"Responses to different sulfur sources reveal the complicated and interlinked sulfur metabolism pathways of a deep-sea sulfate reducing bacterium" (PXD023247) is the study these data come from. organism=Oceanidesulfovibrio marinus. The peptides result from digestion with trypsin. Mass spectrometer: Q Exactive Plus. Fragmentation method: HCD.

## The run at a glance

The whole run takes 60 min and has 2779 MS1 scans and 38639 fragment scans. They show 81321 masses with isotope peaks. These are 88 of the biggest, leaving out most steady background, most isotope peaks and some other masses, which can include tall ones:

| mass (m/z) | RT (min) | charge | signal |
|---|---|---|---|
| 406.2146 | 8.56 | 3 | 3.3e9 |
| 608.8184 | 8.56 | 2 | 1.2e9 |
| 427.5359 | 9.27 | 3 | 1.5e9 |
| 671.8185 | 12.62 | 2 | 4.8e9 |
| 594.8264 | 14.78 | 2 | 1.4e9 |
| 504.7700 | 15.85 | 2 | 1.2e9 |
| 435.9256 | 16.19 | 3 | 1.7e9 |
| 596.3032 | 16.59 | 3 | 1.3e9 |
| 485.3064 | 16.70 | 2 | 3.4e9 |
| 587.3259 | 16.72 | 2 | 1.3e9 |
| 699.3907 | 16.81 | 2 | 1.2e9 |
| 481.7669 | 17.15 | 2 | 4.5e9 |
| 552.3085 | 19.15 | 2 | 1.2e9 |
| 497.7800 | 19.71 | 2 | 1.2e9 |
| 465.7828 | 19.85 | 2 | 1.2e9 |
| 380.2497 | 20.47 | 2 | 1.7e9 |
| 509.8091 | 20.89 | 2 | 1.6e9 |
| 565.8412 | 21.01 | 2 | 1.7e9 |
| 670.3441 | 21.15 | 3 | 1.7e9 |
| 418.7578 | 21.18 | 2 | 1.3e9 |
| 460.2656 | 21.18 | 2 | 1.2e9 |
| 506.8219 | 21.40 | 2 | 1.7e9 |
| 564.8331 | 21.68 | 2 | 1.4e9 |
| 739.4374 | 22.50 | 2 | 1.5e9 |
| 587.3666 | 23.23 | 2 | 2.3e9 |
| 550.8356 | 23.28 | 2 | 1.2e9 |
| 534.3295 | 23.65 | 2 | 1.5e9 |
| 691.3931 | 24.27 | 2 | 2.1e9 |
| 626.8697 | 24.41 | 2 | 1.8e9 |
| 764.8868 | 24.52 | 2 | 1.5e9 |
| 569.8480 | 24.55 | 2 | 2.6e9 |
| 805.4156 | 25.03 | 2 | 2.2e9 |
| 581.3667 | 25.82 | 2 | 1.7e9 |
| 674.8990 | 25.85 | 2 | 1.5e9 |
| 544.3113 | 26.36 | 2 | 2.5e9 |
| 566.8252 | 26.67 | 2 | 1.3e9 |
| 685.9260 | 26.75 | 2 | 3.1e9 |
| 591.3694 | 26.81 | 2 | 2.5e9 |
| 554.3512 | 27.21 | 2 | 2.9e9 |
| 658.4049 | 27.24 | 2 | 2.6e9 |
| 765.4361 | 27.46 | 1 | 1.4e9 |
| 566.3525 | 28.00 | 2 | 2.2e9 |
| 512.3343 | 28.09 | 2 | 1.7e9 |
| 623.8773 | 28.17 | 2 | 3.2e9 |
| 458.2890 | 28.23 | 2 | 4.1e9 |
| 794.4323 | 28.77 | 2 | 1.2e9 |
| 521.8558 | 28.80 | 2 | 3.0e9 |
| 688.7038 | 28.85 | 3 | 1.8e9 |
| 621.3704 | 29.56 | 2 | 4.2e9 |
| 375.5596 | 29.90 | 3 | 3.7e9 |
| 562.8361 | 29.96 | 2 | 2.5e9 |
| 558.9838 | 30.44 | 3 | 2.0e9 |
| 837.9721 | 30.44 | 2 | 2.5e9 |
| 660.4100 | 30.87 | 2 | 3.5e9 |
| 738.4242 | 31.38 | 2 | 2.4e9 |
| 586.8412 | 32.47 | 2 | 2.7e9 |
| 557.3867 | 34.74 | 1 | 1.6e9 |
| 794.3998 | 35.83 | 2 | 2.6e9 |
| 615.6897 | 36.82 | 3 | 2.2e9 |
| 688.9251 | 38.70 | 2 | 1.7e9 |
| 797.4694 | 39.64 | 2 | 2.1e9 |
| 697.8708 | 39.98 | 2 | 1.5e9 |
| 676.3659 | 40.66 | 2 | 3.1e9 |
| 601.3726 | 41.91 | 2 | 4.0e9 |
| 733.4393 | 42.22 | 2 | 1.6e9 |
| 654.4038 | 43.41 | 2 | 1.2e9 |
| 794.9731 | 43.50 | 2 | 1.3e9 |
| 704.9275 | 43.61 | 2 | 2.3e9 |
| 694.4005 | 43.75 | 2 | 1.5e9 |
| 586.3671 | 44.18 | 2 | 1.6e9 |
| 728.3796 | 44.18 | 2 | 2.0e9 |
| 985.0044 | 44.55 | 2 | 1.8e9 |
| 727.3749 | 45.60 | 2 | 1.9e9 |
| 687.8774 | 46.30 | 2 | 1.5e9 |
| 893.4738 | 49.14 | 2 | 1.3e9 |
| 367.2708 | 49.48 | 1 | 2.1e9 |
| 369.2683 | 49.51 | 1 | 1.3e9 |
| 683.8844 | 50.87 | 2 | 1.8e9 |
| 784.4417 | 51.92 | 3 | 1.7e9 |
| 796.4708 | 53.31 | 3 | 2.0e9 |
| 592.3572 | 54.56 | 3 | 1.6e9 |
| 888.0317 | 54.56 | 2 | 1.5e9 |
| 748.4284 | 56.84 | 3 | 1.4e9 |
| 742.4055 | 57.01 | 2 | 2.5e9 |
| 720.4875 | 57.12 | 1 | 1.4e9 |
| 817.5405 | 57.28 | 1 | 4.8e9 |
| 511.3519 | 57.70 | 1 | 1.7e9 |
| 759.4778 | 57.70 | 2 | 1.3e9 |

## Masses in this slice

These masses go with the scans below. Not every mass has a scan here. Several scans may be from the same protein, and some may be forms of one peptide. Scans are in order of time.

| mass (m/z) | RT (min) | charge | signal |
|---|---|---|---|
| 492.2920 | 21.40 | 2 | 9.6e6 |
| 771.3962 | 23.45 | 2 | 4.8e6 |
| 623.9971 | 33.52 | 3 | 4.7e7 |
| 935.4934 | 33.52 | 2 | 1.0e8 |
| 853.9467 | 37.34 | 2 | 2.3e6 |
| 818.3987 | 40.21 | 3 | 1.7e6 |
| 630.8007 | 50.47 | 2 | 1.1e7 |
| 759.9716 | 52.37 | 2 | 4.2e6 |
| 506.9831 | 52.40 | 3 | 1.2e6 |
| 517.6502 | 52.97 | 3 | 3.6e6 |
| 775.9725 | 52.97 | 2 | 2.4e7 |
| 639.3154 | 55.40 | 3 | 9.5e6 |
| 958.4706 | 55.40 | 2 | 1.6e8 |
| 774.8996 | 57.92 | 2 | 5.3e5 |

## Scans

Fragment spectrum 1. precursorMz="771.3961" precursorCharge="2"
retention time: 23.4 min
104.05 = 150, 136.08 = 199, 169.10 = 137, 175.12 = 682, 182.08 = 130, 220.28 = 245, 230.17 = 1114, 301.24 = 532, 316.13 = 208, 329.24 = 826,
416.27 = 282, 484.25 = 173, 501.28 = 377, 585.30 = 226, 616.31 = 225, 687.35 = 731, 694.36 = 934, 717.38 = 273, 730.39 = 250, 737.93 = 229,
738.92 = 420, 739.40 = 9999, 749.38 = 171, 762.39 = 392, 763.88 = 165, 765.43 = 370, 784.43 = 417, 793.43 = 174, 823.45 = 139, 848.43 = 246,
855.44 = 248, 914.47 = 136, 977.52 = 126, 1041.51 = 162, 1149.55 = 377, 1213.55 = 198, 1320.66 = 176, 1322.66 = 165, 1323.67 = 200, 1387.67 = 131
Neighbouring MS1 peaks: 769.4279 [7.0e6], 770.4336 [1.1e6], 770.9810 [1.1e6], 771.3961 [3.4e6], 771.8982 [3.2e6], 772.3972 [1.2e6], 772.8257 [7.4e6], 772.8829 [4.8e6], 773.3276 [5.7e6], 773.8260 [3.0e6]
Explained peaks: 175.12 y1 +R, 501.28 y5, 848.43 y8 +VM[+15.9949]T, 1213.55 y11 +SYD, 329.24 b1 +[+229.1629]-V, 416.27 b2 +S, 694.36 b4 +YD, 793.43 b5 +V, 1041.51 b7 +M[+15.9949]T, 484.25 y5-NH3, 585.30 y6-NH3, 784.43 y8-CH4SO, 1149.55 y11-CH4SO, 977.52 b7-CH4SO, 301.24 a1, 765.43 a5, 739.40 precursor-CH4SO 2+, 762.39 precursor-H2O 2+, 104.05 imm M, 136.08 imm Y, 230.17 tag ion
Peptide candidates:
- [+229.1629]-VSYDVM[+15.9949]TPSAAR (confidence 0.99)
From: pre-crRNA processing endonuclease (cas5c, A0ABX6NI09)

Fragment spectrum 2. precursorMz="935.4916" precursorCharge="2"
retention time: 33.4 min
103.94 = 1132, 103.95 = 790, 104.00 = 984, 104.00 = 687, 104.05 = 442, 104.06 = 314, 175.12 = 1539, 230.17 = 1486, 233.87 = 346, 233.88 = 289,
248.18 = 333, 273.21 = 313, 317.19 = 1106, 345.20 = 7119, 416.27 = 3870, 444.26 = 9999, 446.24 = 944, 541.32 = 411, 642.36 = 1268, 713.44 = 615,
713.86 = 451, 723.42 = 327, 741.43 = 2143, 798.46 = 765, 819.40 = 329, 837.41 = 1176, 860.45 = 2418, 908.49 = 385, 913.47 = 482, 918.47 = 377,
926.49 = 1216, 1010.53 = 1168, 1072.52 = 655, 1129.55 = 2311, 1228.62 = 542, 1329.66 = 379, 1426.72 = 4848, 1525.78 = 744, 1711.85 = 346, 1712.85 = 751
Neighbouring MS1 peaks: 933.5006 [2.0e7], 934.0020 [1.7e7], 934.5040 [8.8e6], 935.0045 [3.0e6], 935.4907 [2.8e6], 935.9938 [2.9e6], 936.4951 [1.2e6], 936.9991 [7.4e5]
Explained peaks: 175.12 y1 +R, 317.19 y3 +AA, 446.24 y4 +E, 860.45 y8, 1072.52 y10 +PD, 1129.55 y11 +G, 1228.62 y12 +V, 1329.66 y13 +T, 1426.72 y14 +P, 713.86 y14 2+, 1525.78 y15 +V, 345.20 b1 +[+229.1629]-D, 444.26 b2 +V, 541.32 b3 +P, 642.36 b4 +T, 741.43 b5 +V, 798.46 b6 +G, 1010.53 b8 +PD, 723.42 b5-H2O, 416.27 a2, 713.44 a5, 926.49 precursor-H2O 2+, 230.17 tag ion
Peptide candidates:
- [+229.1629]-DVPTVGPDATIEEAAR (confidence 0.99)
From: Acetoin utilization protein (DQK91_17245, A0A6P1ZGC8)

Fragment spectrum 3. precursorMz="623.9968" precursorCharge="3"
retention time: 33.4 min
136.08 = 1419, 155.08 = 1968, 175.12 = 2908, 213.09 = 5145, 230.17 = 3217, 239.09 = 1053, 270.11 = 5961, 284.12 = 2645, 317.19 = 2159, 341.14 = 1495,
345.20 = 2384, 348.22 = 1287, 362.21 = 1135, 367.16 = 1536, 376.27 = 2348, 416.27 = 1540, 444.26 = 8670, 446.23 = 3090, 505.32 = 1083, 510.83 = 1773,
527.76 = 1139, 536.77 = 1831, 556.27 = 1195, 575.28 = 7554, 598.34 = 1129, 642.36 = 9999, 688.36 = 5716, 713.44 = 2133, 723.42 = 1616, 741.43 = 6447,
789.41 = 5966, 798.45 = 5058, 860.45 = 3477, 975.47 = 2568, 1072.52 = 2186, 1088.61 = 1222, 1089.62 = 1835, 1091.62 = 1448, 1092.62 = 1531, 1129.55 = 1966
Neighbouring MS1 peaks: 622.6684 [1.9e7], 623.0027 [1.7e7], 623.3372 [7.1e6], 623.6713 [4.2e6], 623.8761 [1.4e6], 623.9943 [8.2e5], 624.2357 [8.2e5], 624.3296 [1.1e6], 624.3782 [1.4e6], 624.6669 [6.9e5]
Same neutral mass as scan 2, at another charge and at about the same time. Recurring here: that scan's b5, b6, y1, y3, y4, y8, y10 and y11.
Explained peaks: 175.12 y1 +R, 317.19 y3 +AA, 446.23 y4 +E, 575.28 y5 +E, 688.36 y6 +I, 789.41 y7 +T, 860.45 y8 +A, 975.47 y9 +D, 1072.52 y10 +P, 536.77 y10 2+, 1129.55 y11 +G, 345.20 b1 +[+229.1629]-D, 444.26 b2 +V, 642.36 b4 +PT, 741.43 b5 +V, 798.45 b6 +G, 527.76 y10-H2O 2+, 556.27 y11-H2O 2+, 723.42 b5-H2O, 416.27 a2, 713.44 a5, 155.08 GP internal, 213.09 PD internal, 270.11 GPD internal, 284.12 PDA internal, 341.14 GPDA internal, 230.17 tag ion
Peptide candidates:
- [+229.1629]-DVPTVGPDATIEEAAR (confidence 0.99)
From: Acetoin utilization protein (DQK91_17245, A0A6P1ZGC8)

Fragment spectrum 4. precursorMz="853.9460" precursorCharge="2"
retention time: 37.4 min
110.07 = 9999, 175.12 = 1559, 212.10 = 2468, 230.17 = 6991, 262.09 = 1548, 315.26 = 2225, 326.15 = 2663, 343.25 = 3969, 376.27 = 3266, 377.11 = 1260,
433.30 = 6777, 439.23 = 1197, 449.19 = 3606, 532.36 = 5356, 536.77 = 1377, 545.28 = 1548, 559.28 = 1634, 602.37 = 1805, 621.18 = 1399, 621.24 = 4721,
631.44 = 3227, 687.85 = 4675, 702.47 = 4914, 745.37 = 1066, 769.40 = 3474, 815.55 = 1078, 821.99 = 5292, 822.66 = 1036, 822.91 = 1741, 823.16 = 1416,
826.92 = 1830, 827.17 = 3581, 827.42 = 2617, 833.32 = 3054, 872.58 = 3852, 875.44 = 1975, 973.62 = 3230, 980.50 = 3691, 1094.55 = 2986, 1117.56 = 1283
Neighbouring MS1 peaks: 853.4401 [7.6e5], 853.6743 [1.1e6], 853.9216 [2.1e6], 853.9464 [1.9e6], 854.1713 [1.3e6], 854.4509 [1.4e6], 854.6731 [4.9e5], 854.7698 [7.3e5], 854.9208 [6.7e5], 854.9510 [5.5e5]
Explained peaks: 376.27 y1 +K[+229.1629], 433.30 y2 +G, 532.36 y3 +V, 631.44 y4 +V, 702.47 y5 +A, 815.55 y6 +L, 872.58 y7 +G, 973.62 y8 +T, 262.09 b2 +M[+15.9949]N, 377.11 b3 +D, 621.18 b5 +ED, 230.17 tag ion
Peptide candidates:
- M[+15.9949]NDEDLTGLAVVGK[+229.1629] (confidence 0.99)
From: Acetoin utilization protein (DQK91_17245, A0A6P1ZGC8)

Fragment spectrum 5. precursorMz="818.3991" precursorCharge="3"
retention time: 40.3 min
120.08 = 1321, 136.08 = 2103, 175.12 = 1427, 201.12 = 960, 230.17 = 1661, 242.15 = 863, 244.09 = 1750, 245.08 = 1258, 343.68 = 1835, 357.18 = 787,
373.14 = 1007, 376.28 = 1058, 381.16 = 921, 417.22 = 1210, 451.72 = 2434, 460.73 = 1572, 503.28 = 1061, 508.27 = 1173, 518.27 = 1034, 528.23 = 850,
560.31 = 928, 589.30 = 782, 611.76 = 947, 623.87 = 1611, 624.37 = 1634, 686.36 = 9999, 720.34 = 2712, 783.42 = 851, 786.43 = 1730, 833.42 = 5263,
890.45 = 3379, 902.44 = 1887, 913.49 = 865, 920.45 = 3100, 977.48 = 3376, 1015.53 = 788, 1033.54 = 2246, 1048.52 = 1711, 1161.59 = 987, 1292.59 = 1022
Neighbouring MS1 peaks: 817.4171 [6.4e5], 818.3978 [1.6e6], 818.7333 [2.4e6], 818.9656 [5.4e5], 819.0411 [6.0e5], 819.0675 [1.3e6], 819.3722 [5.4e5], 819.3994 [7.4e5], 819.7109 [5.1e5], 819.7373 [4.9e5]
Explained peaks: 175.12 y1 +R, 417.22 y3 +QN, 518.27 y4 +T, 589.30 y5 +A, 686.36 y6 +P, 343.68 y6 2+, 890.45 y8 +GF, 977.48 y9 +S, 1048.52 y10 +A, 1292.59 y12 +DE, 503.28 b2 +[+229.1629]-C[+57.0215]I, 560.31 b3 +G, 720.34 b4 +C[+57.0215], 833.42 b5 +I, 920.45 b6 +S, 1033.54 b7 +L, 1161.59 b8 +Q, 902.44 b6-H2O, 1015.53 b7-H2O, 201.12 IS internal, 242.15 LQ internal, 244.09 QD internal, 245.08 DE internal, 357.18 LQD internal, 373.14 QDE internal, 120.08 imm F, 230.17 tag ion
Peptide candidates:
- [+229.1629]-C[+57.0215]IGC[+57.0215]ISLQDEASGFPATQNR (confidence 0.99)
From: Radical SAM protein (DQK91_18280, A0A6P1ZBI0)

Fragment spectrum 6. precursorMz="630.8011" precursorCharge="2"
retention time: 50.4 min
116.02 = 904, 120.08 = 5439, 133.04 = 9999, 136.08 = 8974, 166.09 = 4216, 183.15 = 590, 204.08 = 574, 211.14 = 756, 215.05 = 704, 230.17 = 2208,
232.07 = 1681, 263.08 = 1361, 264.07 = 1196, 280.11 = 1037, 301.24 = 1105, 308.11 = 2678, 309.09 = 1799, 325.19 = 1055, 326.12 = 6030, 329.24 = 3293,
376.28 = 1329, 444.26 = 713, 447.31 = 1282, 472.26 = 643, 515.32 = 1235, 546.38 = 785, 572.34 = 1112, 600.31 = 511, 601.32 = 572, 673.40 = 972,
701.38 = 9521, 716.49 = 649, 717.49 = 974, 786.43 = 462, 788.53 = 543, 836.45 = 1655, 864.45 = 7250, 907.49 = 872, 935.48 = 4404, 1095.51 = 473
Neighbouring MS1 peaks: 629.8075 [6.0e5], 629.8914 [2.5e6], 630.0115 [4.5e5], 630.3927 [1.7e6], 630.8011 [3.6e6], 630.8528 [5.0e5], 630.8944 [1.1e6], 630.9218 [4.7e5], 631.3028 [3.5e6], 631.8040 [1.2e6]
Explained peaks: 166.09 y1 +F, 326.12 y2 +C[+57.0215], 329.24 b1 +[+229.1629]-V, 515.32 b2 +W, 572.34 b3 +G, 701.38 b4 +E, 864.45 b5 +Y, 935.48 b6 +A, 1095.51 b7 +C[+57.0215], 308.11 y2-H2O, 301.24 a1, 836.45 a5, 907.49 a6, 204.08 AC[+57.0215]-CO internal, 232.07 AC[+57.0215] internal, 120.08 imm F, 133.04 imm C(cam), 136.08 imm Y, 230.17 tag ion
Peptide candidates:
- [+229.1629]-VWGEYAC[+57.0215]F (confidence 0.99)
From: pre-crRNA processing endonuclease (cas5c, A0ABX6NI09)

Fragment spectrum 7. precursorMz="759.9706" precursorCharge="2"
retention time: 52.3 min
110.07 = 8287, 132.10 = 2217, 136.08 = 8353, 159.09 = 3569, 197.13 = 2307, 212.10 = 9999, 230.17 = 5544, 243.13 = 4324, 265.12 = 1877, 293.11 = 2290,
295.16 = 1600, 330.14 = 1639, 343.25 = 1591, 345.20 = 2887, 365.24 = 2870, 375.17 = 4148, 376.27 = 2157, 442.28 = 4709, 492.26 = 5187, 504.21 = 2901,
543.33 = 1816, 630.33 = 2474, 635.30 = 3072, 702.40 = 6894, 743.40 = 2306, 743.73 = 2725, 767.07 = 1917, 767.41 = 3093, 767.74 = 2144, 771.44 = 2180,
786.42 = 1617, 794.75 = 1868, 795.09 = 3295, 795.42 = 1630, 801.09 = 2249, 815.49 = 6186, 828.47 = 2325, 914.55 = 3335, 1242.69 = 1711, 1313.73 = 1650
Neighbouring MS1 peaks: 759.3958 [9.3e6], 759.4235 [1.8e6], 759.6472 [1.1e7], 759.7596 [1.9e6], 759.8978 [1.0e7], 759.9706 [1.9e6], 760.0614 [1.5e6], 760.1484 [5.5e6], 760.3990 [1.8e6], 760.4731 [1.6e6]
Explained peaks: 376.27 y1 +K[+229.1629], 343.25 b1 +[+229.1629]-I, 230.17 tag ion
Peptide candidates:
- [+229.1629]-IATILELC[+57.0215]K[+229.1629] (confidence 0.90)
From: Probable potassium transport system protein Kup (kup, A0ABX6NI23)
Likely interfering peptide: [+229.1629]-VVDVEGPM[+15.9949]GWDYAAVPLGR (3+), giving 442.28 y4, 543.33 b3, 771.44 b5, 828.47 b6

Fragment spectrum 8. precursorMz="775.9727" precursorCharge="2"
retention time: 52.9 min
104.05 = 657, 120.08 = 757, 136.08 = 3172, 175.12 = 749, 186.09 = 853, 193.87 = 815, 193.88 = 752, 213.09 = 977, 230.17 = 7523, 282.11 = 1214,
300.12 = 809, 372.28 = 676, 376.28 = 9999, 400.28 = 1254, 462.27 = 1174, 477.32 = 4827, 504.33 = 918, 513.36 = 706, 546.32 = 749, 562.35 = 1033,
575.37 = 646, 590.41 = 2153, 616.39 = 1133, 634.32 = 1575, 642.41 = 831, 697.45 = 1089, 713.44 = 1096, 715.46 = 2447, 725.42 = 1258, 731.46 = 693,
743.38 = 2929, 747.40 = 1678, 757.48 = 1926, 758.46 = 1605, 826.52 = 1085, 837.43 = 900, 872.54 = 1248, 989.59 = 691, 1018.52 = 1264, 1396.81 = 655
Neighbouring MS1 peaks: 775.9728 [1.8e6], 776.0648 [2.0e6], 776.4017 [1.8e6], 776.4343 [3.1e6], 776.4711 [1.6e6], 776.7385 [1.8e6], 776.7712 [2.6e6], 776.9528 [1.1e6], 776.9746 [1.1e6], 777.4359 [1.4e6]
Explained peaks: 376.28 y1 +K[+229.1629], 562.35 y2 +W, 725.42 y3 +Y, 400.28 b2 +[+229.1629]-GI, 513.36 b3 +I, 642.41 b4 +E, 713.44 b5 +A, 826.52 b6 +I, 989.59 b7 +Y, 372.28 a2, 136.08 imm Y, 230.17 tag ion
Peptide candidates:
- [+229.1629]-GIIEAIYWK[+229.1629] (confidence 0.99)
From: pre-crRNA processing endonuclease (cas5c, A0ABX6NI09)

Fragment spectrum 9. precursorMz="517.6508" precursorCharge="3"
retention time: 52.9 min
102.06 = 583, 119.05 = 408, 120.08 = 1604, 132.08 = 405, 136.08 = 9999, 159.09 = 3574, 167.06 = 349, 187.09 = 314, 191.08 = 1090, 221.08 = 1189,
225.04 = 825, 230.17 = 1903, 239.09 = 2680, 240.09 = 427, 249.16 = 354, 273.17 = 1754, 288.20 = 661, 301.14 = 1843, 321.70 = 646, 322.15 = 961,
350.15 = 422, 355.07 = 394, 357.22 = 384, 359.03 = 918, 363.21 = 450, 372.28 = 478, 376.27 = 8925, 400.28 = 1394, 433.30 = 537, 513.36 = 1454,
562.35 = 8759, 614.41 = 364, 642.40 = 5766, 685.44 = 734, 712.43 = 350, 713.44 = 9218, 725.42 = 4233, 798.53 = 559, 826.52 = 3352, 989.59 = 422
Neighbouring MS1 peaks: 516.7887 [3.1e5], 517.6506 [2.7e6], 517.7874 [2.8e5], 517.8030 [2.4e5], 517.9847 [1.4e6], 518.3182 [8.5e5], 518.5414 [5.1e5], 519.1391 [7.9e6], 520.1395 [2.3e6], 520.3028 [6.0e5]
The same neutral mass as scan 8, in a different charge state and at about the same time. Shared peaks include scan 8's b3, b4, b5, b6, b7, y1, y2 and y3.
Explained peaks: 376.27 y1 +K[+229.1629], 562.35 y2 +W, 725.42 y3 +Y, 363.21 y3 2+, 400.28 b2 +[+229.1629]-GI, 513.36 b3 +I, 642.40 b4 +E, 713.44 b5 +A, 826.52 b6 +I, 989.59 b7 +Y, 273.17 y2-NH3 2+, 372.28 a2, 614.41 a4, 685.44 a5, 798.53 a6, 322.15 YW-CO internal, 350.15 YW internal, 102.06 imm E, 136.08 imm Y, 159.09 imm W, 230.17 tag ion
Peptide candidates:
- [+229.1629]-GIIEAIYWK[+229.1629] (confidence 0.99)
From: pre-crRNA processing endonuclease (cas5c, A0ABX6NI09)

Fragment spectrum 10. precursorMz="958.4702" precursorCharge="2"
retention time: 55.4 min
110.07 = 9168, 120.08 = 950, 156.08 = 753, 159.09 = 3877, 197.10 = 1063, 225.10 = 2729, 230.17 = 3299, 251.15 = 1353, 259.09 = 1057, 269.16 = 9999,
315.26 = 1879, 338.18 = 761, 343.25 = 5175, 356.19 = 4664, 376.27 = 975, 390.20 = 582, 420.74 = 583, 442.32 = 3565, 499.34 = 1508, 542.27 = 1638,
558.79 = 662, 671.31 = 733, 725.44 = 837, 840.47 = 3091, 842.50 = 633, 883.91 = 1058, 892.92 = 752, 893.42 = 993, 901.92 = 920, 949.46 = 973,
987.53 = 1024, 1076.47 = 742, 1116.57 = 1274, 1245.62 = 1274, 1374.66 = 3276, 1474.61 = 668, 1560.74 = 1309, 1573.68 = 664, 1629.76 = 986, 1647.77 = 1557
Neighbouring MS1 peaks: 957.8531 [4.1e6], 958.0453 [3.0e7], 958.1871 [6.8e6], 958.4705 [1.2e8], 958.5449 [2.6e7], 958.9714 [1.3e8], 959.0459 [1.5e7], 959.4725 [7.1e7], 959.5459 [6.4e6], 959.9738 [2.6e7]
Explained peaks: 269.16 y2 +HL, 356.19 y3 +S, 542.27 y4 +W, 671.31 y5 +E, 1076.47 y8 +FEE, 1474.61 y12, 1573.68 y13 +V, 343.25 b1 +[+229.1629]-I, 442.32 b2 +V, 499.34 b3 +G, 725.44 b5 +PE, 840.47 b6 +D, 987.53 b7 +F, 1116.57 b8 +E, 1245.62 b9 +E, 1374.66 b10 +E, 1560.74 b11 +W, 1647.77 b12 +S, 892.92 b13 2+ +H, 251.15 y2-H2O, 338.18 y3-H2O, 1629.76 b12-H2O, 883.91 b13-H2O 2+, 315.26 a1, 949.46 precursor-H2O 2+, 197.10 SH-CO internal, 225.10 SH internal, 259.09 EE internal, 110.07 imm H, 120.08 imm F, 159.09 imm W, 230.17 tag ion, 893.42 b13 2+ 13C
Peptide candidates:
- [+229.1629]-IVGPEDFEEEWSHL (confidence 0.99)
From: Acetoin utilization protein (DQK91_17245, A0A6P1ZGC8)

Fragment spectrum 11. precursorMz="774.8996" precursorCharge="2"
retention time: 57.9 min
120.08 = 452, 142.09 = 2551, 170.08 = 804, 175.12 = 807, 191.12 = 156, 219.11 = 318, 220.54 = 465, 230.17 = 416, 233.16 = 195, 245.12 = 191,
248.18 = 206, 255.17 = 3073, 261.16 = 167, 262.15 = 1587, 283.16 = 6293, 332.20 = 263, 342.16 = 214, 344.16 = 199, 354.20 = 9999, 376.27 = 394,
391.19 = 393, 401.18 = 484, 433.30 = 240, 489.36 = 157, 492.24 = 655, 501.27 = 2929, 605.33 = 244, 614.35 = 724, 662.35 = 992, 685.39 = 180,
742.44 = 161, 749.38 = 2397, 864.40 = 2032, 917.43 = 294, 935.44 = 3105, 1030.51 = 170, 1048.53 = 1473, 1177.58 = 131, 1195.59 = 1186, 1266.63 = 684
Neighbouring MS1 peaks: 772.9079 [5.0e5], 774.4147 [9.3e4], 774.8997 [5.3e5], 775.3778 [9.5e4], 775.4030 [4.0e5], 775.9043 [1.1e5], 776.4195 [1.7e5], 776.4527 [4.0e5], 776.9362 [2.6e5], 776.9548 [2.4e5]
Explained peaks: none
Peptide candidates: no peptide assigned

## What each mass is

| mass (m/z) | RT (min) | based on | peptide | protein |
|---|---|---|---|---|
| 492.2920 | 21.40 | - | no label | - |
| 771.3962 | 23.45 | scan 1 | [+229.1629]-VSYDVM[+15.9949]TPSAAR | cas5c |
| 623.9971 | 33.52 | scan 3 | [+229.1629]-DVPTVGPDATIEEAAR | Acetoin utilization protein (A0A6P1ZGC8) |
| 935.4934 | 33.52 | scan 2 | [+229.1629]-DVPTVGPDATIEEAAR | Acetoin utilization protein (A0A6P1ZGC8) |
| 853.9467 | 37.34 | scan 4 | M[+15.9949]NDEDLTGLAVVGK[+229.1629] | Acetoin utilization protein (A0A6P1ZGC8) |
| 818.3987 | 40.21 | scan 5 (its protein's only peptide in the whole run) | [+229.1629]-C[+57.0215]IGC[+57.0215]ISLQDEASGFPATQNR | Radical SAM protein (A0A6P1ZBI0) (rests on one peptide) |
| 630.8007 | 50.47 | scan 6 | [+229.1629]-VWGEYAC[+57.0215]F | cas5c |
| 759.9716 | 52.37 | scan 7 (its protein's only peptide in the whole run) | [+229.1629]-IATILELC[+57.0215]K[+229.1629] | kup (rests on one peptide) |
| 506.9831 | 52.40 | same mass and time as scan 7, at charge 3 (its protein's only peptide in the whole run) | [+229.1629]-IATILELC[+57.0215]K[+229.1629] | kup (rests on one peptide) |
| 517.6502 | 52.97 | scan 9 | [+229.1629]-GIIEAIYWK[+229.1629] | cas5c |
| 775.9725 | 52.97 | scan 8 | [+229.1629]-GIIEAIYWK[+229.1629] | cas5c |
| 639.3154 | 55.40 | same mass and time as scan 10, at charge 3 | [+229.1629]-IVGPEDFEEEWSHL | Acetoin utilization protein (A0A6P1ZGC8) |
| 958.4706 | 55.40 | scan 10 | [+229.1629]-IVGPEDFEEEWSHL | Acetoin utilization protein (A0A6P1ZGC8) |
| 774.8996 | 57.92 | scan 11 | no label | - |

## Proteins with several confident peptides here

- Scans 1, 6, 8 and 9: 3 peptides of pre-crRNA processing endonuclease (cas5c, A0ABX6NI09). These scans cover residues 9-16 and 26-46 of its 227 residues.
- Scans 2, 3, 4 and 10: 3 peptides of Acetoin utilization protein (DQK91_17245, A0A6P1ZGC8). These scans cover residues 86-101, 103-116 and 208-221 of its 221 residues.